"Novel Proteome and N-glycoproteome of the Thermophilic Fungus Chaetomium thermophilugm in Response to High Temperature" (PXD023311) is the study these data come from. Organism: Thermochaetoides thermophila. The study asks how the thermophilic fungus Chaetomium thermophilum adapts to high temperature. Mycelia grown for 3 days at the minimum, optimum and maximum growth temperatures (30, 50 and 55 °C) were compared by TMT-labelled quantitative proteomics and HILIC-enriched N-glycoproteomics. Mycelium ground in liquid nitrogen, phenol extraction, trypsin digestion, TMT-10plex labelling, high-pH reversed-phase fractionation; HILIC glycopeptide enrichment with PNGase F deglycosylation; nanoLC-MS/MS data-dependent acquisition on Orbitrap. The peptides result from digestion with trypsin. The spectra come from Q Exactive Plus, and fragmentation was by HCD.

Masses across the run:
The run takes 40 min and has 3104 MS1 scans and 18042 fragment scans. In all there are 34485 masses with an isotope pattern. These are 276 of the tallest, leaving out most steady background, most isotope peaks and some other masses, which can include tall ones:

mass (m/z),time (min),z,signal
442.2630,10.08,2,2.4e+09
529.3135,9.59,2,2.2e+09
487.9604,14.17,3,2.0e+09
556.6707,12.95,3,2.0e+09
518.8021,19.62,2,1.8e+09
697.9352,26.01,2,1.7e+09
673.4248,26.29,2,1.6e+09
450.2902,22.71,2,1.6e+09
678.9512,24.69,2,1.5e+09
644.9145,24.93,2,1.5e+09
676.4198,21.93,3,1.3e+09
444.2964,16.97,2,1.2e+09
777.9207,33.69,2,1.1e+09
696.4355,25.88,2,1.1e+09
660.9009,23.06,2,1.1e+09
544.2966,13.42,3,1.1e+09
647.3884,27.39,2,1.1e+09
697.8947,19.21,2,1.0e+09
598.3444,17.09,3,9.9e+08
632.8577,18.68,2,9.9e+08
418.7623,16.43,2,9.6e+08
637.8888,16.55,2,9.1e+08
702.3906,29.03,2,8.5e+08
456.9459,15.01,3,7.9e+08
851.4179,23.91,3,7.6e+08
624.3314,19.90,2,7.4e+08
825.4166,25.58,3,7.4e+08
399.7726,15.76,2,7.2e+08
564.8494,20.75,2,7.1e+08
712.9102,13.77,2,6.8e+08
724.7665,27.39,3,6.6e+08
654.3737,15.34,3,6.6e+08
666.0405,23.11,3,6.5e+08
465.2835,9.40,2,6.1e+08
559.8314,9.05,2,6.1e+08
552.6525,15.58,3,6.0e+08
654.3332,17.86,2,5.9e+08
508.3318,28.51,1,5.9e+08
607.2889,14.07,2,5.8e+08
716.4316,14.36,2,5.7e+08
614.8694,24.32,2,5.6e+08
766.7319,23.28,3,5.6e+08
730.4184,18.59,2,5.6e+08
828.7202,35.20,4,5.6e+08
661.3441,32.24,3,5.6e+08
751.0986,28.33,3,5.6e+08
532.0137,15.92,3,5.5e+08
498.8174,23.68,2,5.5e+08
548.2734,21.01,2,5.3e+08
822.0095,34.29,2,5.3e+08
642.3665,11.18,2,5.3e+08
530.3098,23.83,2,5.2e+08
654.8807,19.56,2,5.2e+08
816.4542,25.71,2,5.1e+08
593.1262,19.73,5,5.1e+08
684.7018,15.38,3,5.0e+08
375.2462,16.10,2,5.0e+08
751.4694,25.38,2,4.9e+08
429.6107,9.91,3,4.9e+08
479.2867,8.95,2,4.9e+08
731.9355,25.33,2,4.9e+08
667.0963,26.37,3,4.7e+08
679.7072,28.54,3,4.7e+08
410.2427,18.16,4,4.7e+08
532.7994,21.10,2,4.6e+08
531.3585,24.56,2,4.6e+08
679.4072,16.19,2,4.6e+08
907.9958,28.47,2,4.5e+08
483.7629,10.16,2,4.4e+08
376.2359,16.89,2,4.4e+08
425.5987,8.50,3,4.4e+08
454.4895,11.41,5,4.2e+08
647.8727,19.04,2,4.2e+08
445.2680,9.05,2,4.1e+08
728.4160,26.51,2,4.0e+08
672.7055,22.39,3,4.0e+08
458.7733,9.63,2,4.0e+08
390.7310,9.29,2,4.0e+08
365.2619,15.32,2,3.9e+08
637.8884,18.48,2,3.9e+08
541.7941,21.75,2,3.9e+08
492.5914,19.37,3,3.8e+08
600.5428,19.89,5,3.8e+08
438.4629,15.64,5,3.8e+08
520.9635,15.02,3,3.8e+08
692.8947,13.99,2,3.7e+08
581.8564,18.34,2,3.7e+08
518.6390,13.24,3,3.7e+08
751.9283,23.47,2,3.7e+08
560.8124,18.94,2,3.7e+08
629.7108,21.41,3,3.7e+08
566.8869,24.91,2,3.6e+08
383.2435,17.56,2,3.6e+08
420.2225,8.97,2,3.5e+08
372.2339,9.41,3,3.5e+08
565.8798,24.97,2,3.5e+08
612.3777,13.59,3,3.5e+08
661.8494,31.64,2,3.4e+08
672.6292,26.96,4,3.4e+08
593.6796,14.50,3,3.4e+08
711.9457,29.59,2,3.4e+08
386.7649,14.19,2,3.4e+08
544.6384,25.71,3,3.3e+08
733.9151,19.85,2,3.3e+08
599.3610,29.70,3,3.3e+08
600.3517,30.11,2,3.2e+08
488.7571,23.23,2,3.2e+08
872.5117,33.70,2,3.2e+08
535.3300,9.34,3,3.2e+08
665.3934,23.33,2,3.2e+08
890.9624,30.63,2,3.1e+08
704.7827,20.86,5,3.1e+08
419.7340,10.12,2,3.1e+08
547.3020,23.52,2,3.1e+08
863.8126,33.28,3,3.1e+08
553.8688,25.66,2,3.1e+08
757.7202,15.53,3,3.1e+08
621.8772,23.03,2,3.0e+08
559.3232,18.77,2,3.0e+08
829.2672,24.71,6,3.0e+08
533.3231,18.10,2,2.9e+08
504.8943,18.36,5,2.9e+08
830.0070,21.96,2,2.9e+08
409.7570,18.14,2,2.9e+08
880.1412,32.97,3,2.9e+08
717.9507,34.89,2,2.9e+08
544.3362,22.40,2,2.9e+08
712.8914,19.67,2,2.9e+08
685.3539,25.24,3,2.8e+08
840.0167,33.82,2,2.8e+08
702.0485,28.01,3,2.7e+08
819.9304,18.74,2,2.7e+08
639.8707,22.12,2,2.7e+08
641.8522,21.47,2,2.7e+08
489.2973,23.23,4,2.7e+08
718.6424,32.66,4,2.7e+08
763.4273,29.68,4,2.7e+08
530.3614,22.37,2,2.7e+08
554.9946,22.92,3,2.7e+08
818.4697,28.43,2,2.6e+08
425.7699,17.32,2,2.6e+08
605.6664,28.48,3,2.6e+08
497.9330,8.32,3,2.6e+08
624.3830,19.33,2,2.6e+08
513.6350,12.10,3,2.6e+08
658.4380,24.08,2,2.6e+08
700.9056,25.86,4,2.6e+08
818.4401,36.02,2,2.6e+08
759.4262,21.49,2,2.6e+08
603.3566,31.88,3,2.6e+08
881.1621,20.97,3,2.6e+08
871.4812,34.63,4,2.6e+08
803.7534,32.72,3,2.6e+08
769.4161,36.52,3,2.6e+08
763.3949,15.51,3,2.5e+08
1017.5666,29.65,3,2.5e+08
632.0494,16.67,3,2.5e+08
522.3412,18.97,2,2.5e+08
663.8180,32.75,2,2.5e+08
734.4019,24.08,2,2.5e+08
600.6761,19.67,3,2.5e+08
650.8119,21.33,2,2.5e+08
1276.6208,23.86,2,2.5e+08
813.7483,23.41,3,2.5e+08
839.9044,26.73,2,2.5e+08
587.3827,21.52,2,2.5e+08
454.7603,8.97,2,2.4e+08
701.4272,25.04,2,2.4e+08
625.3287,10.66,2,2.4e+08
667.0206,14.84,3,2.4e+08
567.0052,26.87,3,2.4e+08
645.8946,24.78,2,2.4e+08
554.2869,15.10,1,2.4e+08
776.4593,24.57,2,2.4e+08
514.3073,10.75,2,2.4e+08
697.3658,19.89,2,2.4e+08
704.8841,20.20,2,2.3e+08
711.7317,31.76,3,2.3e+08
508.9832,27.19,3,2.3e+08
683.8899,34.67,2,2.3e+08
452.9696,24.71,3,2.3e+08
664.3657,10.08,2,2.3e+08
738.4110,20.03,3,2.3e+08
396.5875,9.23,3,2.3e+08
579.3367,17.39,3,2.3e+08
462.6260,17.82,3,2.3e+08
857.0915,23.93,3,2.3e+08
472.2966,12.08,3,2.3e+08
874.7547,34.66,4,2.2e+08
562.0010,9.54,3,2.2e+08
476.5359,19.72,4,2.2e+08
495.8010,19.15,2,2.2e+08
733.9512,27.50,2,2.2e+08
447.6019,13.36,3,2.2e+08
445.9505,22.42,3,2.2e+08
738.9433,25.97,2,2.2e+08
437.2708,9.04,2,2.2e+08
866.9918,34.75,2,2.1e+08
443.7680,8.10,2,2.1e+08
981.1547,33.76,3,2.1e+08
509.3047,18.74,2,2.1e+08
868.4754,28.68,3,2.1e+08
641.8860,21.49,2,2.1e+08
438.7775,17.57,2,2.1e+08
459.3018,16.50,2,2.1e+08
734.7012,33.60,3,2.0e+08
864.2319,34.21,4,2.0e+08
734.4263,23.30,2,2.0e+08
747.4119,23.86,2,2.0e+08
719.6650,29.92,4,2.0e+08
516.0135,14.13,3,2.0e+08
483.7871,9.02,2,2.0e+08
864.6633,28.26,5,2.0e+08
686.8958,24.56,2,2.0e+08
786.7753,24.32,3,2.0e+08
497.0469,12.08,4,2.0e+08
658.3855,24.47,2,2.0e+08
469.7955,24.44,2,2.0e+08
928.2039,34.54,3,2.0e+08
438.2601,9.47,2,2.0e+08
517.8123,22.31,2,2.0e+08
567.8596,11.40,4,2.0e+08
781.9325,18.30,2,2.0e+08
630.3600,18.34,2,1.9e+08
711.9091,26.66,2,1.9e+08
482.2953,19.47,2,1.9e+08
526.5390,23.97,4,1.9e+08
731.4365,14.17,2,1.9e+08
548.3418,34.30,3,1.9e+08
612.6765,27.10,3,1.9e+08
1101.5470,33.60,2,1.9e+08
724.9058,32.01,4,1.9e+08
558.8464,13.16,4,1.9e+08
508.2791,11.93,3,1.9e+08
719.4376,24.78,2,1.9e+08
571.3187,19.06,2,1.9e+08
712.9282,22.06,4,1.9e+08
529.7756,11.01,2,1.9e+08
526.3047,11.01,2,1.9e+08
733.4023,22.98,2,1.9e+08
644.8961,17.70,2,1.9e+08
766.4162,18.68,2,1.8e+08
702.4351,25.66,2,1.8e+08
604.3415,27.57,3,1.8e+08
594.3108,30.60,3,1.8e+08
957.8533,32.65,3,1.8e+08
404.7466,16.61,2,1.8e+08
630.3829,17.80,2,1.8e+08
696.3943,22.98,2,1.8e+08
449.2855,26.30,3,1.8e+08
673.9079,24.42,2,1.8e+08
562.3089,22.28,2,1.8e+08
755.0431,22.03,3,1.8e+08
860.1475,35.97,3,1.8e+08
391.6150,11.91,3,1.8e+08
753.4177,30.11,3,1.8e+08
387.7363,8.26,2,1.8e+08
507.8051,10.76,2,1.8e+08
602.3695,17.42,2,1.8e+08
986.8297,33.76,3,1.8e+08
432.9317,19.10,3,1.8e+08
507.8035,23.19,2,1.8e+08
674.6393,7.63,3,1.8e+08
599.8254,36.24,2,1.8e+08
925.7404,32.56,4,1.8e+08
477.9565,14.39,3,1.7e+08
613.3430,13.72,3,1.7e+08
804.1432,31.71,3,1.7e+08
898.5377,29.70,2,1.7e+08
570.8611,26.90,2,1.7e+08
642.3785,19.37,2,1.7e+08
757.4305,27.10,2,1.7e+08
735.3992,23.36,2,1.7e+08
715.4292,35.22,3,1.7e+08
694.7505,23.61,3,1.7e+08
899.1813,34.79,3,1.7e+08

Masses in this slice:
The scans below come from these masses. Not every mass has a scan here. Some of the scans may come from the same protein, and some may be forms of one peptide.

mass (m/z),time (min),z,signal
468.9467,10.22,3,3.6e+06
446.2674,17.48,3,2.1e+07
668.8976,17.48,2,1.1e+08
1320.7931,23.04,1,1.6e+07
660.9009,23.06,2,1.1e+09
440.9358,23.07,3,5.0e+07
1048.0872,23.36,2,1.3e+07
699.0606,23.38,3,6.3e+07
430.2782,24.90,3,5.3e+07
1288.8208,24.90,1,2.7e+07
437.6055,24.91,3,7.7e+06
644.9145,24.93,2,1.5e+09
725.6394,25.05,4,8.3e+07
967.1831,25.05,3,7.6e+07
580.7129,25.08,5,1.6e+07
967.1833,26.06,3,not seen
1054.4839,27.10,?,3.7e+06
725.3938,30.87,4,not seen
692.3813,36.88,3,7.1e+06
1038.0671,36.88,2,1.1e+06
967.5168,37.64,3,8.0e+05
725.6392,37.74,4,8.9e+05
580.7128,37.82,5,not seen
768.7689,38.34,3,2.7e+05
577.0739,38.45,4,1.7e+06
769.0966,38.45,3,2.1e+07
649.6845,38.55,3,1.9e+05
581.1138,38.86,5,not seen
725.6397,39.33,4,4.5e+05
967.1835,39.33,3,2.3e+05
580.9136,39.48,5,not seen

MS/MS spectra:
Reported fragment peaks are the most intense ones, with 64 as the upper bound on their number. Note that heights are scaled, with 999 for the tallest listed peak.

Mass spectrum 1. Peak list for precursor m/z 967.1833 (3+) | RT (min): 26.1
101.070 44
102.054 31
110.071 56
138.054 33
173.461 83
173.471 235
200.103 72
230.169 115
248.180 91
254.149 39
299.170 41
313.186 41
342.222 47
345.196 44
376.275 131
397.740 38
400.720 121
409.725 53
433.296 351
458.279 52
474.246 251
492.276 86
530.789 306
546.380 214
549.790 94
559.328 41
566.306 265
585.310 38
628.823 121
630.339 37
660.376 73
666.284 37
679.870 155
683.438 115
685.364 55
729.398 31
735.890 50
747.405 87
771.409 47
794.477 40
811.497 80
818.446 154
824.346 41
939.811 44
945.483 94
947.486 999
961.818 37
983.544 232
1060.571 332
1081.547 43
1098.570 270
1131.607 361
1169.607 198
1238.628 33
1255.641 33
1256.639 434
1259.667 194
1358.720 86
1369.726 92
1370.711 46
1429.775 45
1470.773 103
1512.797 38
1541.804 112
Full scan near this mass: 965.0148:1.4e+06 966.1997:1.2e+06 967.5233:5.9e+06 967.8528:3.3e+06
ID: [TMT6plex]-DITTSAEIAQVATISAN[Deamidated]GDQHIGK[TMT6plex]
ID confidence: 99%
Peak identities: 101.07 imm Q | 102.05 imm E | 110.07 imm H | 200.10 internal-AQ | 230.17 tag ion | 299.17 internal-AQV | 313.19 internal-IAQ | 342.22 y4^2+ | 345.20 b1 | 376.28 y1 | 397.74 y5-NH3^2+ | 433.30 y2 | 458.28 b2 | 492.28 y7^2+ | 546.38 y3 | 549.79 y8^2+ | 559.33 b3 | 585.31 y9^2+ | 628.82 y10^2+ | 660.38 b4 | 683.44 y4 | 685.36 y11^2+ | 729.40 b5-H2O | 735.89 y12^2+ | 747.41 b5 | 771.41 y13^2+ | 794.48 y5-NH3 | 811.50 y5 | 818.45 b6 | 947.49 b7 | 983.54 y7 | 1060.57 b8 | 1081.55 y8-NH3 | 1098.57 y8 | 1131.61 b9 | 1169.61 y9 | 1238.63 y10-H2O | 1256.64 y10 | 1259.67 b10 | 1369.73 y11 | 1429.78 b12 | 1470.77 y12 | 1512.80 b13-H2O | 1541.80 y13

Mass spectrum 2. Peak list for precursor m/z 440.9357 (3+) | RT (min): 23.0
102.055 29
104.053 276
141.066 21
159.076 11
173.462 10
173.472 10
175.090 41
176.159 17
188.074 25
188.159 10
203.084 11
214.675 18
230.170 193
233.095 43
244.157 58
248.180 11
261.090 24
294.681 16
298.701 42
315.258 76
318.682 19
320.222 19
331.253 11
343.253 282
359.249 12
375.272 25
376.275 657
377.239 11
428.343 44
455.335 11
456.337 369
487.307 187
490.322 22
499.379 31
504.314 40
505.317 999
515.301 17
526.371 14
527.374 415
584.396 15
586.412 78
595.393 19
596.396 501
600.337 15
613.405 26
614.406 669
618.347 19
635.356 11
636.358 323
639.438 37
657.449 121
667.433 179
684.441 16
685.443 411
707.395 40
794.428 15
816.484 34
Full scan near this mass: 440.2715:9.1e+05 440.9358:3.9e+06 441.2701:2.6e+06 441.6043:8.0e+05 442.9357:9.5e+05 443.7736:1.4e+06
ID: [TMT6plex]-LIASAMEK[TMT6plex]
ID confidence: 99%
Peak identities: 102.06 imm E | 104.05 imm M | 141.07 internal-AS-H2O | 159.08 internal-AS | 175.09 internal-AM-CO | 203.08 internal-AM | 230.17 tag ion | 233.10 internal-ME-CO | 244.16 y2-H2O^2+ | 261.09 internal-ME | 315.26 a1 | 318.68 y3^2+ | 343.25 b1 | 359.25 y1-NH3 | 376.28 y1 | 428.34 a2 | 456.34 b2 | 487.31 y2-H2O | 499.38 a3 | 505.32 y2 | 527.37 b3 | 586.41 a4 | 596.40 b4-H2O | 614.41 b4 | 618.35 y3-H2O | 636.36 y3 | 657.45 a5 | 667.43 b5-H2O | 685.44 b5 | 707.40 y4 | 794.43 y5 | 816.48 b6

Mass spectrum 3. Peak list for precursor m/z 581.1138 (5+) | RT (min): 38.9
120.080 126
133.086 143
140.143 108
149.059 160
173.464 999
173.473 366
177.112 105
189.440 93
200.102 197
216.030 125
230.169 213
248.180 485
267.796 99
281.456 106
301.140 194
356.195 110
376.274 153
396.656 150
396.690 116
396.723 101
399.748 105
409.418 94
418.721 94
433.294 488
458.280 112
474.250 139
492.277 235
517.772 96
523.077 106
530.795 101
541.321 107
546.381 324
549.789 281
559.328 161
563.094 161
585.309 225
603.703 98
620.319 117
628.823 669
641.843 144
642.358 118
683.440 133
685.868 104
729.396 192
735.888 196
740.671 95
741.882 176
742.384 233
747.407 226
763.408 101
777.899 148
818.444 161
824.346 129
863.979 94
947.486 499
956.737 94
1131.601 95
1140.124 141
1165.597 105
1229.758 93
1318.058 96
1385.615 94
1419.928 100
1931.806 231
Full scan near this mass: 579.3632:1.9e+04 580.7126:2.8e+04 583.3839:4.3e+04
ID: [TMT6plex]-DITTSAEIAQVATISAN[Deamidated]GDQHIGK[TMT6plex] isolated at M+2
ID confidence: 90%
Peak identities: 230.17 tag ion | 376.27 y1 | 433.29 y2 | 458.28 b2 | 492.28 y7^2+ | 541.32 b3-H2O | 546.38 y3 | 549.79 y8^2+ | 559.33 b3 | 585.31 y9^2+ | 628.82 y10^2+ | 642.36 b4-H2O | 683.44 y4 | 729.40 b5-H2O | 735.89 y12^2+ | 747.41 b5 | 818.44 b6 | 947.49 b7 | 1131.60 b9

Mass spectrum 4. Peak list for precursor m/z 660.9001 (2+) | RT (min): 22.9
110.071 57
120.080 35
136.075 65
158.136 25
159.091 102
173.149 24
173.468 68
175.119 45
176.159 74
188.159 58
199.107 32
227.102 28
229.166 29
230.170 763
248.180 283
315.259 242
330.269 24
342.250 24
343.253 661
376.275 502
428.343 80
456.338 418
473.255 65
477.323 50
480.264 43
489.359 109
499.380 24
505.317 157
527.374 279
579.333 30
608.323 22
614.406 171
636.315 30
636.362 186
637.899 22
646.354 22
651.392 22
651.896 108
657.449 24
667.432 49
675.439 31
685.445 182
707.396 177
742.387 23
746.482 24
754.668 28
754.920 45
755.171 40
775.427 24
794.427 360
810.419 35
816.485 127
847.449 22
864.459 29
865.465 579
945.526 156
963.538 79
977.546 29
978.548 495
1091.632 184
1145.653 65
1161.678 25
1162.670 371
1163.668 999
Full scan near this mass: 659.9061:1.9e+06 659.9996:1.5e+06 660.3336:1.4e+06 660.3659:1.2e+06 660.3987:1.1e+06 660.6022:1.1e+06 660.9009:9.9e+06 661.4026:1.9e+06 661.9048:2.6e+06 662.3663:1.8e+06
Same neutral mass as scan 2, in a different charge state and at about the same time. The peaks in common include scan 2's b4, b5, b6, y1, y2, y3, y4 and y5.
ID: [TMT6plex]-LIASAMEK[TMT6plex]
ID confidence: 99%
Peak identities: 230.17 tag ion | 315.26 a1 | 343.25 b1 | 376.28 y1 | 428.34 a2 | 456.34 b2 | 499.38 a3 | 505.32 y2 | 527.37 b3 | 614.41 b4 | 636.36 y3 | 651.90 precursor-H2O^2+ | 657.45 a5 | 667.43 b5-H2O | 685.45 b5 | 707.40 y4 | 794.43 y5 | 816.49 b6 | 847.45 y6-H2O | 865.47 y6 | 945.53 b7 | 978.55 y7

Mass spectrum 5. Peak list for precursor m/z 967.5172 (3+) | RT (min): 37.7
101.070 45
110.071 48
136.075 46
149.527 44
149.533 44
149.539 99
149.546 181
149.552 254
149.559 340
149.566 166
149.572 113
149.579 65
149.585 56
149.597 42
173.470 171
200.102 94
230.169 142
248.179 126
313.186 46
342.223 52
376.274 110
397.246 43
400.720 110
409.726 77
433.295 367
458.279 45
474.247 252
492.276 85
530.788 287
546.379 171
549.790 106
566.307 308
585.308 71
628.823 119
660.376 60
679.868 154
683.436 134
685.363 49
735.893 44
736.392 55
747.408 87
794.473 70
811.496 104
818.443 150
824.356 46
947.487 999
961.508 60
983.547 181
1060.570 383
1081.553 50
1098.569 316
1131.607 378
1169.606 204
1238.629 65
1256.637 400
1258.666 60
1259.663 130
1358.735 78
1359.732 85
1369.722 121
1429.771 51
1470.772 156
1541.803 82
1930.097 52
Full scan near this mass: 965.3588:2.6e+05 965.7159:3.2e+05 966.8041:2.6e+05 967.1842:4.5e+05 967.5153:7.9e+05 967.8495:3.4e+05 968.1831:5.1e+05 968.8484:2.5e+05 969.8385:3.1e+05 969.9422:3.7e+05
ID: [TMT6plex]-DITTSAEIAQVATISAN[Deamidated]GDQHIGK[TMT6plex] isolated at M+1
ID confidence: 90%
Peak identities: 101.07 imm Q | 110.07 imm H | 200.10 internal-AQ | 230.17 tag ion | 313.19 internal-IAQ | 342.22 y4^2+ | 376.27 y1 | 433.30 y2 | 458.28 b2 | 492.28 y7^2+ | 546.38 y3 | 549.79 y8^2+ | 585.31 y9^2+ | 628.82 y10^2+ | 660.38 b4 | 683.44 y4 | 685.36 y11^2+ | 735.89 y12^2+ | 736.39 y12^2+ isotope | 747.41 b5 | 794.47 y5-NH3 | 811.50 y5 | 818.44 b6 | 947.49 b7 | 961.51 precursor-NH3^3+ | 983.55 y7 | 1060.57 b8 | 1081.55 y8-NH3 | 1098.57 y8 | 1131.61 b9 | 1169.61 y9 | 1238.63 y10-H2O | 1256.64 y10 | 1259.66 b10 | 1358.74 b11 | 1359.73 b11 isotope | 1369.72 y11 | 1429.77 b12 | 1470.77 y12 | 1541.80 y13

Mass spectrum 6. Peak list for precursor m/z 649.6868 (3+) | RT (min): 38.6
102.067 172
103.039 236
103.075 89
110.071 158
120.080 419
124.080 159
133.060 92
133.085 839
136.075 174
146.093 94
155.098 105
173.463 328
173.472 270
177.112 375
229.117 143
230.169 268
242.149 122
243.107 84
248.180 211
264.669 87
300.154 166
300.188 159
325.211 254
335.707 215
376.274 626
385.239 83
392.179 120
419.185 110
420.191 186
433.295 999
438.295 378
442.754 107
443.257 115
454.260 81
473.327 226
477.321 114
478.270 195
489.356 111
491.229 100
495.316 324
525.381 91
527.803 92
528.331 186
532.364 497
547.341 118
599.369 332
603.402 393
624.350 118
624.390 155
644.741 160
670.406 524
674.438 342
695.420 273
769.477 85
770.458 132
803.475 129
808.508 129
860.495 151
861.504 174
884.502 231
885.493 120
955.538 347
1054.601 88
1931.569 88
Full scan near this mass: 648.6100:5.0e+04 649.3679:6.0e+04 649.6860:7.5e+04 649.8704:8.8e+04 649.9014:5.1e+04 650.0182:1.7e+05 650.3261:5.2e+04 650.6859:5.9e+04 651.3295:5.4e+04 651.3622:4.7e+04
ID: [TMT6plex]-GIQAAVDAVVEYLQQN
ID confidence: 90%
Peak identities: 133.06 y1 | 136.08 imm Y | 230.17 tag ion | 243.11 y2-H2O | 528.33 b3 | 599.37 b4 | 670.41 b5 | 769.48 b6 | 884.50 b7 | 955.54 b8 | 1054.60 b9

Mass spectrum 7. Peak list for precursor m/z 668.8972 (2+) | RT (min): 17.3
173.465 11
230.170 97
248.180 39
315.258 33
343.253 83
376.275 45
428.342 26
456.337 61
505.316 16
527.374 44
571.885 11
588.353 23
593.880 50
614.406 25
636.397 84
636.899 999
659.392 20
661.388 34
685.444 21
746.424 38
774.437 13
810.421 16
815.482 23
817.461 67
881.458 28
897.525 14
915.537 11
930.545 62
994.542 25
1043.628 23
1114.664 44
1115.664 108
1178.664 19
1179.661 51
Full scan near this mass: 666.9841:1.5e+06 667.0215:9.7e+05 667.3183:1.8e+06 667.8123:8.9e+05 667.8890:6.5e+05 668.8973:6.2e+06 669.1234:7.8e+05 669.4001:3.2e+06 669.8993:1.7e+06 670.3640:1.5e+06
Compared with scan 4, the neutral mass is about 15.99 Da heavier. Shared peaks include scan 4's b1, b2, b3, b4, b5, y1 and y2. Moved by the same mass: scan 4's y5 to 810.42, y6 to 881.46, y7 to 994.54.
ID: [TMT6plex]-LIASAM[Oxidation]EK[TMT6plex]
ID confidence: 99%
Peak identities: 230.17 tag ion | 315.26 a1 | 343.25 b1 | 376.28 y1 | 428.34 a2 | 456.34 b2 | 505.32 y2 | 527.37 b3 | 588.35 y3-CH4SO | 614.41 b4 | 636.90 precursor-CH4SO^2+ | 659.39 y4-CH4SO | 685.44 b5 | 746.42 y5-CH4SO | 810.42 y5 | 817.46 y6-CH4SO | 881.46 y6 | 897.53 b7-CH4SO | 930.55 y7-CH4SO | 994.54 y7

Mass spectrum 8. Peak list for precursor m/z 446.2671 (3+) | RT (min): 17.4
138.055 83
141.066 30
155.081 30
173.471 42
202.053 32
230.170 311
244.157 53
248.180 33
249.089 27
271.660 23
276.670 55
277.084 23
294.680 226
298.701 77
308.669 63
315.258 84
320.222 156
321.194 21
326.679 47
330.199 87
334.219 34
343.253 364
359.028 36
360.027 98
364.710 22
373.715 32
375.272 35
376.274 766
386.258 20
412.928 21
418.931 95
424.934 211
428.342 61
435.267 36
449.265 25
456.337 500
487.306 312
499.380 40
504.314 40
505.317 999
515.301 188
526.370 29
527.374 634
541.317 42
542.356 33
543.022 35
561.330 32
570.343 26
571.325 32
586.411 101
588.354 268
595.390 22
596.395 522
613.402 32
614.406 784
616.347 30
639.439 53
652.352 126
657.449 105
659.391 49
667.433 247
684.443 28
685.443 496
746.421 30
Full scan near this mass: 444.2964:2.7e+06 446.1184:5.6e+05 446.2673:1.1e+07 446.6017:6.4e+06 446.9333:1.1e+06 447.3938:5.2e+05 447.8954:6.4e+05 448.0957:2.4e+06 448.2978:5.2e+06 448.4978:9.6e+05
Same neutral mass as scan 7, at another charge and at about the same time. Recurring here: scan 7's b1, b2, b3, b4, b5, y1 and y2.
ID: [TMT6plex]-LIASAM[Oxidation]EK[TMT6plex]
ID confidence: 99%
Peak identities: 230.17 tag ion | 244.16 y2-H2O^2+ | 249.09 internal-M[Oxidation]E-CO | 277.08 internal-M[Oxidation]E | 294.68 y3-CH4SO^2+ | 315.26 a1 | 326.68 y3^2+ | 343.25 b1 | 376.27 y1 | 424.93 precursor-CH4SO^3+ | 428.34 a2 | 456.34 b2 | 487.31 y2-H2O | 499.38 a3 | 505.32 y2 | 527.37 b3 | 586.41 a4 | 588.35 y3-CH4SO | 596.40 b4-H2O | 614.41 b4 | 652.35 y3 | 657.45 a5 | 659.39 y4-CH4SO | 667.43 b5-H2O | 685.44 b5 | 746.42 y5-CH4SO

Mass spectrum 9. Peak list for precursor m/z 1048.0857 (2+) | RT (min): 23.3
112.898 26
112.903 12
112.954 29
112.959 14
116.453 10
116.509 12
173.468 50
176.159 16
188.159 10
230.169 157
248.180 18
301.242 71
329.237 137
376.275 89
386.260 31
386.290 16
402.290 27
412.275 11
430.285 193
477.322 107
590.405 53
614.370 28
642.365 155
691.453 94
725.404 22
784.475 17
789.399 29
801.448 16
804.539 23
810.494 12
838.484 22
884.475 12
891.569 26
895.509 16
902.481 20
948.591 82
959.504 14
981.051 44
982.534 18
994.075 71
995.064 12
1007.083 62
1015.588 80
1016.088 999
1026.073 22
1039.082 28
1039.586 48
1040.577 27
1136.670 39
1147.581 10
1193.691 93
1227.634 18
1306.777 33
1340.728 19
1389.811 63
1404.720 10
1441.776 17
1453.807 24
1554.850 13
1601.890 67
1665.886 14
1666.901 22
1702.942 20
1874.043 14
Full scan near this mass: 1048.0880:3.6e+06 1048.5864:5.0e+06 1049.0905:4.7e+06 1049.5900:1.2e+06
ID: [TMT6plex]-VTPDM[Oxidation]LGSTGSITITK[TMT6plex]
ID confidence: 99%
Peak identities: 230.17 tag ion | 301.24 a1 | 329.24 b1 | 376.28 y1 | 402.29 a2 | 412.28 b2-H2O | 430.29 b2 | 477.32 y2 | 590.41 y3 | 614.37 a4 | 642.37 b4 | 691.45 y4 | 725.40 b5-CH4SO | 789.40 b5 | 804.54 y5 | 838.48 b6-CH4SO | 884.48 b6-H2O | 891.57 y6 | 895.51 b7-CH4SO | 902.48 b6 | 948.59 y7 | 959.50 b7 | 982.53 b8-CH4SO | 1016.09 precursor-CH4SO^2+ | 1039.08 precursor-H2O^2+ | 1039.59 precursor-H2O^2+ isotope | 1136.67 y9 | 1147.58 b9 | 1193.69 y10 | 1227.63 b11-CH4SO | 1306.78 y11 | 1340.73 b12-CH4SO | 1389.81 y12-CH4SO | 1404.72 b12 | 1441.78 b13-CH4SO | 1453.81 y12 | 1554.85 b14-CH4SO | 1601.89 y14-CH4SO | 1665.89 y14 | 1666.90 y14 isotope | 1702.94 y15-CH4SO

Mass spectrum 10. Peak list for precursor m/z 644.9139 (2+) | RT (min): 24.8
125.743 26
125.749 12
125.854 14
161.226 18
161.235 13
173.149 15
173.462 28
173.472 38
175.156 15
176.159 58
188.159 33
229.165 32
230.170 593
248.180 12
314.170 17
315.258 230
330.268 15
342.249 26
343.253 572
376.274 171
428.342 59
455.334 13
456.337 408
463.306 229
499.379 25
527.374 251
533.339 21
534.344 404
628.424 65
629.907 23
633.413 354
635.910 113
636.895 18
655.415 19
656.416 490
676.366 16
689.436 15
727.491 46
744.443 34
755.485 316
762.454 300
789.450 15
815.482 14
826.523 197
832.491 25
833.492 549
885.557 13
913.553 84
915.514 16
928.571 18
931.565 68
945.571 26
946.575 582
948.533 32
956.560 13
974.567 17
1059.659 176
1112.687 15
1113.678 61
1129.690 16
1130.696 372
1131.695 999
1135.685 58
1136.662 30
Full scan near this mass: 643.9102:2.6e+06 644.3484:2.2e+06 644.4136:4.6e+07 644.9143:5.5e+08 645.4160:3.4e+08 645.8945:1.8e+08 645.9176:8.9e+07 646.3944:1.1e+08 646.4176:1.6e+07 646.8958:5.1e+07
ID: [TMT6plex]-LLAEVASK[TMT6plex]
ID confidence: 99%
Peak identities: 230.17 tag ion | 314.17 internal-LAE | 315.26 a1 | 343.25 b1 | 376.27 y1 | 428.34 a2 | 456.34 b2 | 463.31 y2 | 499.38 a3 | 527.37 b3 | 534.34 y3 | 628.42 a4 | 633.41 y4 | 635.91 precursor-H2O^2+ | 656.42 b4 | 727.49 a5 | 744.44 y5-H2O | 755.49 b5 | 762.45 y5 | 815.48 y6-H2O | 826.52 b6 | 833.49 y6 | 885.56 a7 | 913.55 b7 | 928.57 y7-H2O | 946.58 y7

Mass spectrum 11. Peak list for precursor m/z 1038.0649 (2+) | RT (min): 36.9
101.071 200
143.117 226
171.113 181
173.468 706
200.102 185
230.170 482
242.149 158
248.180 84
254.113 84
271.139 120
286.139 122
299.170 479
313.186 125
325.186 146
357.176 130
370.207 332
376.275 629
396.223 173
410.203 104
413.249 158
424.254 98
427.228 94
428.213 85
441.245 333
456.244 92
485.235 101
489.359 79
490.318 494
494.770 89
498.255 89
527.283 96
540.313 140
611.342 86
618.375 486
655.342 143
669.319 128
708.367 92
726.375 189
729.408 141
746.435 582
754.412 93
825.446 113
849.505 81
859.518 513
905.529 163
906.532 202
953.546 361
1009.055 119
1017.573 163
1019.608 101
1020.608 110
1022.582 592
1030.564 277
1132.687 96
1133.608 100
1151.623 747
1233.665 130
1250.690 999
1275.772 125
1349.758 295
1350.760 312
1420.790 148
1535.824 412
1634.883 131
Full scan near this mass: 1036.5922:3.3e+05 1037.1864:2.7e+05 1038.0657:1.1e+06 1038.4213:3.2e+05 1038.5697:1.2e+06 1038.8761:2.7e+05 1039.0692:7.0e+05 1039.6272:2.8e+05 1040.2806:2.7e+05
ID: GIQAAVDAVVEYLQQNK[TMT6plex]
ID confidence: 99%
Peak identities: 101.07 imm Q | 143.12 a2 | 171.11 b2 | 200.10 internal-QA | 230.17 tag ion | 242.15 internal-IQ | 271.14 internal-QAA | 286.14 internal-AVD | 299.17 b3 | 313.19 internal-IQA | 357.18 internal-AAVD | 370.21 b4 | 376.28 y1 | 413.25 a5 | 441.25 b5 | 490.32 y2 | 540.31 b6 | 618.38 y3 | 655.34 b7 | 708.37 b8-H2O | 726.38 b8 | 729.41 y4-NH3 | 746.44 y4 | 825.45 b9 | 859.52 y5 | 1022.58 y6 | 1133.61 y7-H2O | 1151.62 y7 | 1233.67 y8-NH3 | 1250.69 y8 | 1349.76 y9 | 1350.76 y9 isotope | 1420.79 y10 | 1535.82 y11 | 1634.88 y12

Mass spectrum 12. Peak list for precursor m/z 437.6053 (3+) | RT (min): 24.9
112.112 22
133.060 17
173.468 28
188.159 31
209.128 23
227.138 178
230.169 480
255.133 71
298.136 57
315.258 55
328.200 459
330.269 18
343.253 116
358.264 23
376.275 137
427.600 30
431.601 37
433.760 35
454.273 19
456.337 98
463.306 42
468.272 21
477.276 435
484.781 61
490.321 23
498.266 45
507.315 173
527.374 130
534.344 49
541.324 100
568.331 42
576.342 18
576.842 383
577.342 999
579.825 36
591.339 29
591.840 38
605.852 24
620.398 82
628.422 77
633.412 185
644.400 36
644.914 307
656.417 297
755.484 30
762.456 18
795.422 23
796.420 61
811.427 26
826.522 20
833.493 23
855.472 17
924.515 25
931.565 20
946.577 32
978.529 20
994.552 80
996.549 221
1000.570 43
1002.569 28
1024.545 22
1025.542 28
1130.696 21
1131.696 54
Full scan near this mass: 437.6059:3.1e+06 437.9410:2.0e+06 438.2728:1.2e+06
ID: [TMT6plex]-LLAEVASK[TMT6plex] + a sodium ion in place of a proton (+21.982 Da) (site open)
ID confidence: 40%
Peak identities: 230.17 tag ion | 315.26 a1 | 343.25 b1 | 358.26 y1-H2O | 376.28 y1 | 431.60 precursor-H2O^3+ | 456.34 b2 | 463.31 y2 | 484.78 y7^2+ | 527.37 b3 | 534.34 y3 | 633.41 y4 | 855.47 y6

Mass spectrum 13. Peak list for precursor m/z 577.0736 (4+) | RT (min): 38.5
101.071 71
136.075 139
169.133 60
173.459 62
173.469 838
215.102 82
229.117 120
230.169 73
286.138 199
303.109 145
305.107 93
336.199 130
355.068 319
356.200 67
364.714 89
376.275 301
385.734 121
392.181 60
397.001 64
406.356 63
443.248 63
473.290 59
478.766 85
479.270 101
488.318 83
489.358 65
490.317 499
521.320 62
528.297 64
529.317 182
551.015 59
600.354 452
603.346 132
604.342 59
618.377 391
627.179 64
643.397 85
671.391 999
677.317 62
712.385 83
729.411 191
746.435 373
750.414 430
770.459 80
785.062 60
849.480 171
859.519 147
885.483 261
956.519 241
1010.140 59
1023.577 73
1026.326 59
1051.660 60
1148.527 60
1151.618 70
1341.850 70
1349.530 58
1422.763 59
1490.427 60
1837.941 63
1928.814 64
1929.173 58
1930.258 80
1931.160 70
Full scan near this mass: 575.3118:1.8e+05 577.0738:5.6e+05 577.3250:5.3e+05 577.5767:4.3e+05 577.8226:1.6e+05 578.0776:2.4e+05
Relative to scan 11, the neutral mass is about 230.15 Da heavier. Shared peaks include scan 11's y1, y2, y3, y4, y5 and y7. Moved by the same mass: scan 11's b3 to 529.32, b4 to 600.35, b5 to 671.39, b6 to 770.46, b7 to 885.48.
ID: [TMT6plex]-GIQ[Deamidated]AAVDAVVEYLQQNK[TMT6plex]
ID confidence: 95%
Peak identities: 101.07 imm Q | 136.08 imm Y | 215.10 internal-VD | 229.12 internal-VE | 230.17 tag ion | 286.14 internal-AVD | 376.28 y1 | 392.18 internal-VEY | 473.29 y2-NH3 | 490.32 y2 | 529.32 b3 | 600.35 b4 | 618.38 y3 | 643.40 a5 | 671.39 b5 | 729.41 y4-NH3 | 746.44 y4 | 770.46 b6 | 859.52 y5 | 885.48 b7 | 956.52 b8 | 1151.62 y7

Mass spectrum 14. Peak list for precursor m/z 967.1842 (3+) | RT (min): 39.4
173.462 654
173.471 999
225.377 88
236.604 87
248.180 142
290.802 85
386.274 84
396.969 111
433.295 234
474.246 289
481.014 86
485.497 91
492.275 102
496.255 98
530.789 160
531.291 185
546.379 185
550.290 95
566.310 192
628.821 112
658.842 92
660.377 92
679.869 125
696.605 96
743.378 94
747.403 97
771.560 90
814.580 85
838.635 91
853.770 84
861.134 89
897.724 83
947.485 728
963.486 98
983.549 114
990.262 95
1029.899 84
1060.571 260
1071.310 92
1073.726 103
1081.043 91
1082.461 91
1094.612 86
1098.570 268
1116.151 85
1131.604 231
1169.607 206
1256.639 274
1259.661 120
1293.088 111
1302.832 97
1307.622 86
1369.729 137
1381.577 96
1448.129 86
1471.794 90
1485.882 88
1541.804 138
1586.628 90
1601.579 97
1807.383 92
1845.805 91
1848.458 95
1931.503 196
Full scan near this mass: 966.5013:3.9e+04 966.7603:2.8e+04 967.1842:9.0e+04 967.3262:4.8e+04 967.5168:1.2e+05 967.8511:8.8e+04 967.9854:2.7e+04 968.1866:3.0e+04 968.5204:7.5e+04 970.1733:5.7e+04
Same precursor as scan 1, but 13 min later. The peaks in common include that scan's y7, y7^2+, y8, y9, y10, y10^2+, y11 and y13.
ID: [TMT6plex]-DITTSAEIAQVATISAN[Deamidated]GDQHIGK[TMT6plex]
ID confidence: 99%
Peak identities: 433.30 y2 | 492.28 y7^2+ | 546.38 y3 | 628.82 y10^2+ | 660.38 b4 | 747.40 b5 | 947.49 b7 | 983.55 y7 | 1060.57 b8 | 1098.57 y8 | 1131.60 b9 | 1169.61 y9 | 1256.64 y10 | 1259.66 b10 | 1369.73 y11 | 1541.80 y13

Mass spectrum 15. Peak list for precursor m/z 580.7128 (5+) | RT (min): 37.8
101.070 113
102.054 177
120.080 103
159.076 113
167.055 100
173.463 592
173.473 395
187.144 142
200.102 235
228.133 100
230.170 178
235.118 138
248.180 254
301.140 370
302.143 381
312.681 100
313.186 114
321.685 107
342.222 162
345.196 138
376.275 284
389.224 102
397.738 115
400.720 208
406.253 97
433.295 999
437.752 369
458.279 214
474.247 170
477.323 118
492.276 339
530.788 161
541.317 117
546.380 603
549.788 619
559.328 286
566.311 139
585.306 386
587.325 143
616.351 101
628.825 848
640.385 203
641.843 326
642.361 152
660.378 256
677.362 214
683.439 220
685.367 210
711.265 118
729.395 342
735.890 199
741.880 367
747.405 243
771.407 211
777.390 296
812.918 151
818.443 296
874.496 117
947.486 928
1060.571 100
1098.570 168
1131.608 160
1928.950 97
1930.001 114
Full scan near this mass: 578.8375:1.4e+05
The same neutral mass as scan 1, in a different charge state, but 12 min later. Recurring here: that scan's y7^2+, y8, y8^2+, y9^2+, y10^2+, y11^2+, y12^2+ and y13^2+.
ID: [TMT6plex]-DITTSAEIAQVATISAN[Deamidated]GDQHIGK[TMT6plex]
ID confidence: 98%
Peak identities: 101.07 imm Q | 102.05 imm E | 159.08 internal-SA | 200.10 internal-AQ | 228.13 internal-QV | 230.17 tag ion | 313.19 internal-IAQ | 342.22 y4^2+ | 345.20 b1 | 376.28 y1 | 397.74 y5-NH3^2+ | 406.25 y5^2+ | 433.30 y2 | 458.28 b2 | 492.28 y7^2+ | 541.32 b3-H2O | 546.38 y3 | 549.79 y8^2+ | 559.33 b3 | 585.31 y9^2+ | 628.83 y10^2+ | 642.36 b4-H2O | 660.38 b4 | 683.44 y4 | 685.37 y11^2+ | 729.40 b5-H2O | 735.89 y12^2+ | 747.41 b5 | 771.41 y13^2+ | 818.44 b6 | 947.49 b7 | 1060.57 b8 | 1098.57 y8 | 1131.61 b9

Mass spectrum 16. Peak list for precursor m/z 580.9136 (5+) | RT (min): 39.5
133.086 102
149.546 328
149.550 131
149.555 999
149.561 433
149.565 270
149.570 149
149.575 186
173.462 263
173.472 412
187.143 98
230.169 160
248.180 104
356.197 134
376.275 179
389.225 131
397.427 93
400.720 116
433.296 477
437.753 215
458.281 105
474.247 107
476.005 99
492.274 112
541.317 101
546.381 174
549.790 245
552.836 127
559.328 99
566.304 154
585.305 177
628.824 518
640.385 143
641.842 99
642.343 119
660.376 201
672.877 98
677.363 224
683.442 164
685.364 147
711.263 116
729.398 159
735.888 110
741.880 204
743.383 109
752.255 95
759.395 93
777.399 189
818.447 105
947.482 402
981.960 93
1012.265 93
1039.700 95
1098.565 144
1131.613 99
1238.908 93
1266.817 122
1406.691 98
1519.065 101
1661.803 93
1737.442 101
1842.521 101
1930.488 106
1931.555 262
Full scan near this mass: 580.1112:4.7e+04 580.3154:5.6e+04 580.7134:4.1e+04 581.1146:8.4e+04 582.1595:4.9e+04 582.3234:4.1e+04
ID: [TMT6plex]-DITTSAEIAQVATISAN[Deamidated]GDQHIGK[TMT6plex] isolated at M+1
ID confidence: 90%
Peak identities: 230.17 tag ion | 376.28 y1 | 433.30 y2 | 458.28 b2 | 492.27 y7^2+ | 541.32 b3-H2O | 546.38 y3 | 549.79 y8^2+ | 559.33 b3 | 585.31 y9^2+ | 628.82 y10^2+ | 660.38 b4 | 683.44 y4 | 685.36 y11^2+ | 729.40 b5-H2O | 735.89 y12^2+ | 818.45 b6 | 947.48 b7 | 1098.57 y8 | 1131.61 b9

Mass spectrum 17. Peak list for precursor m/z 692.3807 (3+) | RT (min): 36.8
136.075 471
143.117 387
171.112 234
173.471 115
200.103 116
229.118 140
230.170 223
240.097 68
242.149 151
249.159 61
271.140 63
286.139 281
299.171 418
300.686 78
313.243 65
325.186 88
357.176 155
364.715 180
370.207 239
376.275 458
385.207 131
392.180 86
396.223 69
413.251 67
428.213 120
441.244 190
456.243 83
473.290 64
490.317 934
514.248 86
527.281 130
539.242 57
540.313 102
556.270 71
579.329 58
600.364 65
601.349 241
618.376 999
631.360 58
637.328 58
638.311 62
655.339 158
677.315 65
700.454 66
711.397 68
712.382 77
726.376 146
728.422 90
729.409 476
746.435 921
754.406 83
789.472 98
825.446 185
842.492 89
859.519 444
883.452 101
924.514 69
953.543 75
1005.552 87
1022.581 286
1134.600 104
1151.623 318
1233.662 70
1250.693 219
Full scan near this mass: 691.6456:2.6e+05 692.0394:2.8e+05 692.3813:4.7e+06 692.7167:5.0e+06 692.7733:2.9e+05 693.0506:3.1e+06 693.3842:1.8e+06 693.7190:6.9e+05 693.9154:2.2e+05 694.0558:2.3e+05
The same neutral mass as scan 11, at another charge and at about the same time. The peaks in common include scan 11's y1, y2, y3, y4, y5, y6, y7 and y8.
ID: GIQAAVDAVVEYLQQNK[TMT6plex]
ID confidence: 99%
Peak identities: 136.08 imm Y | 143.12 a2 | 171.11 b2 | 200.10 internal-QA | 229.12 internal-VE | 230.17 tag ion | 242.15 internal-IQ | 271.14 internal-QAA | 286.14 internal-AVD | 299.17 b3 | 357.18 internal-AAVD | 370.21 b4 | 376.28 y1 | 385.21 internal-VDAV | 392.18 internal-VEY | 413.25 a5 | 441.24 b5 | 473.29 y2-NH3 | 490.32 y2 | 540.31 b6 | 600.36 y3-H2O | 601.35 y3-NH3 | 618.38 y3 | 637.33 b7-H2O | 638.31 b7-NH3 | 655.34 b7 | 726.38 b8 | 728.42 y4-H2O | 729.41 y4-NH3 | 746.44 y4 | 825.45 b9 | 842.49 y5-NH3 | 859.52 y5 | 924.51 b10 | 1005.55 y6-NH3 | 1022.58 y6 | 1134.60 y7-NH3 | 1151.62 y7 | 1233.66 y8-NH3 | 1250.69 y8

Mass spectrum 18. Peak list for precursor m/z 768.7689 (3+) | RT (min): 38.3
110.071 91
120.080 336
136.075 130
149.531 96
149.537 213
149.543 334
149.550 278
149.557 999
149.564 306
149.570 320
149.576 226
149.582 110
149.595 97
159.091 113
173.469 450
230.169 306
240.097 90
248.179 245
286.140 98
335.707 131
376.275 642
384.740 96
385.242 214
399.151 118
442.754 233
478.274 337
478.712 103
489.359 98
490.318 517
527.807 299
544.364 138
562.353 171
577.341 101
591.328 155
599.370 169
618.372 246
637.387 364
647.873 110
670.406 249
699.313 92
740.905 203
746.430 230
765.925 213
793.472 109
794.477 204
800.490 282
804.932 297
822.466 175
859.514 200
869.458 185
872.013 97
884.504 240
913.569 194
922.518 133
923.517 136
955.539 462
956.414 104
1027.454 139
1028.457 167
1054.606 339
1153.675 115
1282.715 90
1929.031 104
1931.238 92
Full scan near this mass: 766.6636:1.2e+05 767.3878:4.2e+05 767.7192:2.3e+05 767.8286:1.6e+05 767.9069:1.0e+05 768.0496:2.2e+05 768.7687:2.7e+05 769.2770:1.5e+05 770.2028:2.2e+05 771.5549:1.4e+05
Compared with scan 17, this peptide measures about 229.16 Da heavier. Recurring here: that scan's y1, y2, y3, y4 and y5. Moved by the same mass: that scan's b4 to 599.37, b5 to 670.41, b7 to 884.50, b8 to 955.54, b9 to 1054.61.
ID: [TMT6plex]-GIQAAVDAVVEYLQQNK[TMT6plex]
ID confidence: 99%
Peak identities: 136.08 imm Y | 230.17 tag ion | 286.14 internal-AVD | 376.28 y1 | 490.32 y2 | 599.37 b4 | 618.37 y3 | 670.41 b5 | 746.43 y4 | 859.51 y5 | 884.50 b7 | 955.54 b8 | 1054.61 b9 | 1153.68 b10 | 1282.72 b11 | 1929.03 b16

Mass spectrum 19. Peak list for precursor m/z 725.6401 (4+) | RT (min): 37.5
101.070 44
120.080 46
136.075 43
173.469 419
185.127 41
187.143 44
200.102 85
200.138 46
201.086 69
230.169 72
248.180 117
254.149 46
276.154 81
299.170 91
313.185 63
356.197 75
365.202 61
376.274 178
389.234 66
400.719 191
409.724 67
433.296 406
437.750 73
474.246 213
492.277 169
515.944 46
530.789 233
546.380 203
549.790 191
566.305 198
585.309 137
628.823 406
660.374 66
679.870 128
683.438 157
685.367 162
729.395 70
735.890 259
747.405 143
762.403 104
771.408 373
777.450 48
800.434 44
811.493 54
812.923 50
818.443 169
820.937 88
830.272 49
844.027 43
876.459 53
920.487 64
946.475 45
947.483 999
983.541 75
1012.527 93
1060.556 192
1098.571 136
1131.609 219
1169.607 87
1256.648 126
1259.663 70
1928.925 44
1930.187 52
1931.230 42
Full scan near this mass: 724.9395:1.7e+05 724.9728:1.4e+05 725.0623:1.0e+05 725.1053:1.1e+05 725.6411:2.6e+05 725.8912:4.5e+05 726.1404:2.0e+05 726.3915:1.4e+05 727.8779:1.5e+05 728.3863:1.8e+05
The same neutral mass as scan 14, at another charge, but 2 min earlier. Recurring here: that scan's y2, y3, y7, y7^2+, y8, y9, y10 and y10^2+.
ID: [TMT6plex]-DITTSAEIAQVATISAN[Deamidated]GDQHIGK[TMT6plex]
ID confidence: 99%
Peak identities: 101.07 imm Q | 185.13 internal-IA | 200.10 internal-AQ | 201.09 internal-AE | 230.17 tag ion | 299.17 internal-AQV | 313.19 internal-IAQ | 376.27 y1 | 433.30 y2 | 492.28 y7^2+ | 546.38 y3 | 549.79 y8^2+ | 585.31 y9^2+ | 628.82 y10^2+ | 660.37 b4 | 683.44 y4 | 685.37 y11^2+ | 729.40 b5-H2O | 735.89 y12^2+ | 747.41 b5 | 762.40 y13-H2O^2+ | 771.41 y13^2+ | 800.43 b6-H2O | 811.49 y5 | 818.44 b6 | 820.94 y14^2+ | 876.46 y15-NH3^2+ | 920.49 y16^2+ | 947.48 b7 | 983.54 y7 | 1098.57 y8 | 1131.61 b9 | 1169.61 y9 | 1256.65 y10 | 1259.66 b10

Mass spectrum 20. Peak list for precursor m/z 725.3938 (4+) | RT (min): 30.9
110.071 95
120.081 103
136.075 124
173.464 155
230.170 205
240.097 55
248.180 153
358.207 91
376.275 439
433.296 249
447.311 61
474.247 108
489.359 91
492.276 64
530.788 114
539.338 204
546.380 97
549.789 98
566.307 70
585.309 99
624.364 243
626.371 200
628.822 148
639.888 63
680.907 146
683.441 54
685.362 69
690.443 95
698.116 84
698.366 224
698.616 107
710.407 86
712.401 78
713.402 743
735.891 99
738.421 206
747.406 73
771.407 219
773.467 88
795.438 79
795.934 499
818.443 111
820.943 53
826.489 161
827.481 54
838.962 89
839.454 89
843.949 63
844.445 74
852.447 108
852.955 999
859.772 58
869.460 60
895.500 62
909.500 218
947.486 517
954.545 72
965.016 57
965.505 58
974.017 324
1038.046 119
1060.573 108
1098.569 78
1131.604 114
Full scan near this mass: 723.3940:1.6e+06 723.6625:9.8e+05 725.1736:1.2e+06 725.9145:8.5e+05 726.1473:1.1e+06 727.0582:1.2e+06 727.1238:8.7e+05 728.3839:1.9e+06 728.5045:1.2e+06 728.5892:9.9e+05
Compared with scan 15, the neutral mass is about 0.98 Da lighter. Shared peaks include scan 15's b7, b8, b9, y1, y2, y3, y4 and y7^2+.
ID: [TMT6plex]-DITTSAEIAQVATISANGDQHIGK[TMT6plex]
ID confidence: 90%
Peak identities: 110.07 imm H | 230.17 tag ion | 376.28 y1 | 433.30 y2 | 492.28 y7^2+ | 546.38 y3 | 683.44 y4 | 747.41 b5 | 818.44 b6 | 909.50 y6-NH3 | 947.49 b7 | 1060.57 b8 | 1131.60 b9

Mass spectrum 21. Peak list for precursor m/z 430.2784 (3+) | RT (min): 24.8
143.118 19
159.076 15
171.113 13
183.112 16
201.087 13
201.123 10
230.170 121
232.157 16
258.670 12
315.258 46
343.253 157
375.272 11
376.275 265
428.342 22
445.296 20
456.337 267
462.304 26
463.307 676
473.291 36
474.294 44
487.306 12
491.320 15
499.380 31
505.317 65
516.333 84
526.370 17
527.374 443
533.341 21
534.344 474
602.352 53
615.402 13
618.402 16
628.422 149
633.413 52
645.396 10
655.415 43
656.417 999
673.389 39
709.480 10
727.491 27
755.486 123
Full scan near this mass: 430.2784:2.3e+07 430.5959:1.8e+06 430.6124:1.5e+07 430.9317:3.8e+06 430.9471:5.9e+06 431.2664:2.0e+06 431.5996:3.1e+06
The same neutral mass as scan 10, in a different charge state and at about the same time. Shared peaks include scan 10's b2, b3, b4, b5, y1, y2, y3 and y4.
ID: [TMT6plex]-LLAEVASK[TMT6plex]
ID confidence: 99%
Peak identities: 143.12 internal-VA-CO | 159.08 internal-AS | 171.11 internal-VA | 201.09 internal-AE | 230.17 tag ion | 232.16 y2^2+ | 258.67 y3-H2O^2+ | 315.26 a1 | 343.25 b1 | 376.28 y1 | 428.34 a2 | 445.30 y2-H2O | 456.34 b2 | 463.31 y2 | 499.38 a3 | 516.33 y3-H2O | 527.37 b3 | 534.34 y3 | 615.40 y4-H2O | 628.42 a4 | 633.41 y4 | 656.42 b4 | 727.49 a5 | 755.49 b5

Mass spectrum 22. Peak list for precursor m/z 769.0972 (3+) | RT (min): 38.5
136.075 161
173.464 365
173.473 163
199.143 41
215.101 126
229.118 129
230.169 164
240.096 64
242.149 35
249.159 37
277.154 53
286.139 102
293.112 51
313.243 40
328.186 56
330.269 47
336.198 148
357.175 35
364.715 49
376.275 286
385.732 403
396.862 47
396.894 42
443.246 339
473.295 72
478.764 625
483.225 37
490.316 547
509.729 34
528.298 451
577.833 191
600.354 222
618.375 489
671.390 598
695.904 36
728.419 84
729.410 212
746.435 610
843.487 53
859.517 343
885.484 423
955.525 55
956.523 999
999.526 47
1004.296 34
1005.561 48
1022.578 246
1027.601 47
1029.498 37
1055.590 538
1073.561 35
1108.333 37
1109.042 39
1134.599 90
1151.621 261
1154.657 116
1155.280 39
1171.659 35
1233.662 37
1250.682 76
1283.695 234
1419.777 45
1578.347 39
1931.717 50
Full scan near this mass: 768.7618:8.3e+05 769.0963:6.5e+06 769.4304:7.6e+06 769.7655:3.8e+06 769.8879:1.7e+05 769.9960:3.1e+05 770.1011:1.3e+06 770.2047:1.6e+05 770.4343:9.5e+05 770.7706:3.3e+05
The same neutral mass as scan 13, in a different charge state and at about the same time. Recurring here: that scan's b7, b8, y1, y2, y3, y4, y5 and y7.
ID: [TMT6plex]-GIQ[Deamidated]AAVDAVVEYLQQNK[TMT6plex]
ID confidence: 95%
Peak identities: 136.08 imm Y | 199.14 internal-VV | 215.10 internal-VD | 229.12 internal-VE | 230.17 tag ion | 242.15 internal-LQ | 249.16 internal-YL-CO | 277.15 internal-YL | 286.14 internal-AVD | 293.11 internal-EY | 328.19 internal-VVE | 357.18 internal-AAVD | 376.28 y1 | 473.30 y2-NH3 | 490.32 y2 | 600.35 b4 | 618.38 y3 | 671.39 b5 | 728.42 y4-H2O | 729.41 y4-NH3 | 746.44 y4 | 859.52 y5 | 885.48 b7 | 956.52 b8 | 1005.56 y6-NH3 | 1022.58 y6 | 1027.60 a9 | 1055.59 b9 | 1134.60 y7-NH3 | 1151.62 y7 | 1154.66 b10 | 1233.66 y8-NH3 | 1250.68 y8 | 1283.70 b11

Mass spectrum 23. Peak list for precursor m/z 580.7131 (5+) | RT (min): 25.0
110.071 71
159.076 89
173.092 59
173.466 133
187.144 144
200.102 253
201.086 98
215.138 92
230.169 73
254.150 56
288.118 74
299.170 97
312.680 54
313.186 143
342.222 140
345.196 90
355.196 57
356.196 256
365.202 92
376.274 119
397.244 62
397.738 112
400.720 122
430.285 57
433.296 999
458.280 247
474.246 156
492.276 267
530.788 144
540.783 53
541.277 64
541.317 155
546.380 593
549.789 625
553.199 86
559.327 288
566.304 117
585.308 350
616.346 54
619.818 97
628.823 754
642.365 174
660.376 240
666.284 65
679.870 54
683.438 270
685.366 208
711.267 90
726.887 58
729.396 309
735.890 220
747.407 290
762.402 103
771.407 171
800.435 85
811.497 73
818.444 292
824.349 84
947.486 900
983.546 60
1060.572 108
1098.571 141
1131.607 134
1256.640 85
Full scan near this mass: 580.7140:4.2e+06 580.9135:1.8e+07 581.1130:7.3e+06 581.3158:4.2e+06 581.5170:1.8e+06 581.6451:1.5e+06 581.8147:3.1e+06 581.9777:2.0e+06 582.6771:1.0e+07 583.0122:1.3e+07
The same neutral mass as scan 1, in a different charge state. Recurring here: that scan's y8, y8^2+, y9^2+, y10, y10^2+, y11^2+, y12^2+ and y13^2+.
ID: [TMT6plex]-DITTSAEIAQVATISAN[Deamidated]GDQHIGK[TMT6plex]
ID confidence: 99%
Peak identities: 110.07 imm H | 159.08 internal-SA | 173.09 internal-AT | 187.14 internal-IT-CO | 200.10 internal-AQ | 201.09 internal-AE | 215.14 internal-IT | 230.17 tag ion | 288.12 internal-SAE | 299.17 internal-AQV | 313.19 internal-IAQ | 342.22 y4^2+ | 345.20 b1 | 376.27 y1 | 397.74 y5-NH3^2+ | 430.29 a2 | 433.30 y2 | 458.28 b2 | 492.28 y7^2+ | 540.78 y8-H2O^2+ | 541.28 y8-NH3^2+ | 541.32 b3-H2O | 546.38 y3 | 549.79 y8^2+ | 559.33 b3 | 585.31 y9^2+ | 619.82 y10-H2O^2+ | 628.82 y10^2+ | 642.37 b4-H2O | 660.38 b4 | 683.44 y4 | 685.37 y11^2+ | 726.89 y12-H2O^2+ | 729.40 b5-H2O | 735.89 y12^2+ | 747.41 b5 | 762.40 y13-H2O^2+ | 771.41 y13^2+ | 800.44 b6-H2O | 811.50 y5 | 818.44 b6 | 947.49 b7 | 983.55 y7 | 1060.57 b8 | 1098.57 y8 | 1131.61 b9 | 1256.64 y10

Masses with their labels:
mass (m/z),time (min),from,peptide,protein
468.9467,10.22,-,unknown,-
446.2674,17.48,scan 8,[TMT6plex]-LIASAM[Oxidation]EK[TMT6plex],Mitochondrial heat shock protein 60-like protein (G0RYB3)
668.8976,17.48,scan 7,[TMT6plex]-LIASAM[Oxidation]EK[TMT6plex],Mitochondrial heat shock protein 60-like protein (G0RYB3)
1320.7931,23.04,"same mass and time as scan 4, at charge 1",[TMT6plex]-LIASAMEK[TMT6plex],Mitochondrial heat shock protein 60-like protein (G0RYB3)
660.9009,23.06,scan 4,[TMT6plex]-LIASAMEK[TMT6plex],Mitochondrial heat shock protein 60-like protein (G0RYB3)
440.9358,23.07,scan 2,[TMT6plex]-LIASAMEK[TMT6plex],Mitochondrial heat shock protein 60-like protein (G0RYB3)
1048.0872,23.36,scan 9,[TMT6plex]-VTPDM[Oxidation]LGSTGSITITK[TMT6plex],Mitochondrial heat shock protein 60-like protein (G0RYB3)
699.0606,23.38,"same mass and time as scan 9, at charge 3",[TMT6plex]-VTPDM[Oxidation]LGSTGSITITK[TMT6plex],Mitochondrial heat shock protein 60-like protein (G0RYB3)
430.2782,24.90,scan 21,[TMT6plex]-LLAEVASK[TMT6plex],Mitochondrial heat shock protein 60-like protein (G0RYB3)
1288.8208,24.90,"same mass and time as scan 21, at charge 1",[TMT6plex]-LLAEVASK[TMT6plex],Mitochondrial heat shock protein 60-like protein (G0RYB3)
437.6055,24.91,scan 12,[TMT6plex]-LLAEVASK[TMT6plex] with a sodium ion in place of a proton (+21.982 Da) (unlocalised) (only a guess),"Mitochondrial heat shock protein 60-like protein (G0RYB3), if the peptide is right"
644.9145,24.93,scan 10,[TMT6plex]-LLAEVASK[TMT6plex],Mitochondrial heat shock protein 60-like protein (G0RYB3)
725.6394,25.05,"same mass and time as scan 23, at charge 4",[TMT6plex]-DITTSAEIAQVATISAN[Deamidated]GDQHIGK[TMT6plex],Mitochondrial heat shock protein 60-like protein (G0RYB3)
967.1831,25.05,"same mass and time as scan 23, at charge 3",[TMT6plex]-DITTSAEIAQVATISAN[Deamidated]GDQHIGK[TMT6plex],Mitochondrial heat shock protein 60-like protein (G0RYB3)
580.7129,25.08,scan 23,[TMT6plex]-DITTSAEIAQVATISAN[Deamidated]GDQHIGK[TMT6plex],Mitochondrial heat shock protein 60-like protein (G0RYB3)
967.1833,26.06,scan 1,[TMT6plex]-DITTSAEIAQVATISAN[Deamidated]GDQHIGK[TMT6plex],Mitochondrial heat shock protein 60-like protein (G0RYB3)
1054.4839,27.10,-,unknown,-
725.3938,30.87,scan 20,[TMT6plex]-DITTSAEIAQVATISANGDQHIGK[TMT6plex],Mitochondrial heat shock protein 60-like protein (G0RYB3)
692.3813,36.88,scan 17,GIQAAVDAVVEYLQQNK[TMT6plex],Mitochondrial heat shock protein 60-like protein (G0RYB3)
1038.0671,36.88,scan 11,GIQAAVDAVVEYLQQNK[TMT6plex],Mitochondrial heat shock protein 60-like protein (G0RYB3)
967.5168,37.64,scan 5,[TMT6plex]-DITTSAEIAQVATISAN[Deamidated]GDQHIGK[TMT6plex] isolated at M+1,Mitochondrial heat shock protein 60-like protein (G0RYB3)
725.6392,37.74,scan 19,[TMT6plex]-DITTSAEIAQVATISAN[Deamidated]GDQHIGK[TMT6plex],Mitochondrial heat shock protein 60-like protein (G0RYB3)
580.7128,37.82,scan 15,[TMT6plex]-DITTSAEIAQVATISAN[Deamidated]GDQHIGK[TMT6plex],Mitochondrial heat shock protein 60-like protein (G0RYB3)
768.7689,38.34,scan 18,[TMT6plex]-GIQAAVDAVVEYLQQNK[TMT6plex],Mitochondrial heat shock protein 60-like protein (G0RYB3)
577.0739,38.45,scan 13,[TMT6plex]-GIQ[Deamidated]AAVDAVVEYLQQNK[TMT6plex],Mitochondrial heat shock protein 60-like protein (G0RYB3)
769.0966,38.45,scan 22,[TMT6plex]-GIQ[Deamidated]AAVDAVVEYLQQNK[TMT6plex],Mitochondrial heat shock protein 60-like protein (G0RYB3)
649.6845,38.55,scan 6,[TMT6plex]-GIQAAVDAVVEYLQQN,Mitochondrial heat shock protein 60-like protein (G0RYB3)
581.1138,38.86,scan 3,[TMT6plex]-DITTSAEIAQVATISAN[Deamidated]GDQHIGK[TMT6plex] isolated at M+2,Mitochondrial heat shock protein 60-like protein (G0RYB3)
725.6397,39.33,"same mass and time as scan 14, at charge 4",[TMT6plex]-DITTSAEIAQVATISAN[Deamidated]GDQHIGK[TMT6plex],Mitochondrial heat shock protein 60-like protein (G0RYB3)
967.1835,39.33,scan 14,[TMT6plex]-DITTSAEIAQVATISAN[Deamidated]GDQHIGK[TMT6plex],Mitochondrial heat shock protein 60-like protein (G0RYB3)
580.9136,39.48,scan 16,[TMT6plex]-DITTSAEIAQVATISAN[Deamidated]GDQHIGK[TMT6plex] isolated at M+1,Mitochondrial heat shock protein 60-like protein (G0RYB3)

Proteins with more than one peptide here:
- Scans 1, 2, 3, 4, 5, 6, 7, 8, 9, 10, 11, 13, 14, 15, 16, 17, 18, 19, 20, 21, 22 and 23: 6 peptides of Mitochondrial heat shock protein 60-like protein (CTHT_0006080, G0RYB3, Chaetomium thermophilum). These scans cover residues 99-106, 145-161, 163-194 and 338-353 of its 575 residues. Scan 12 may belong here too.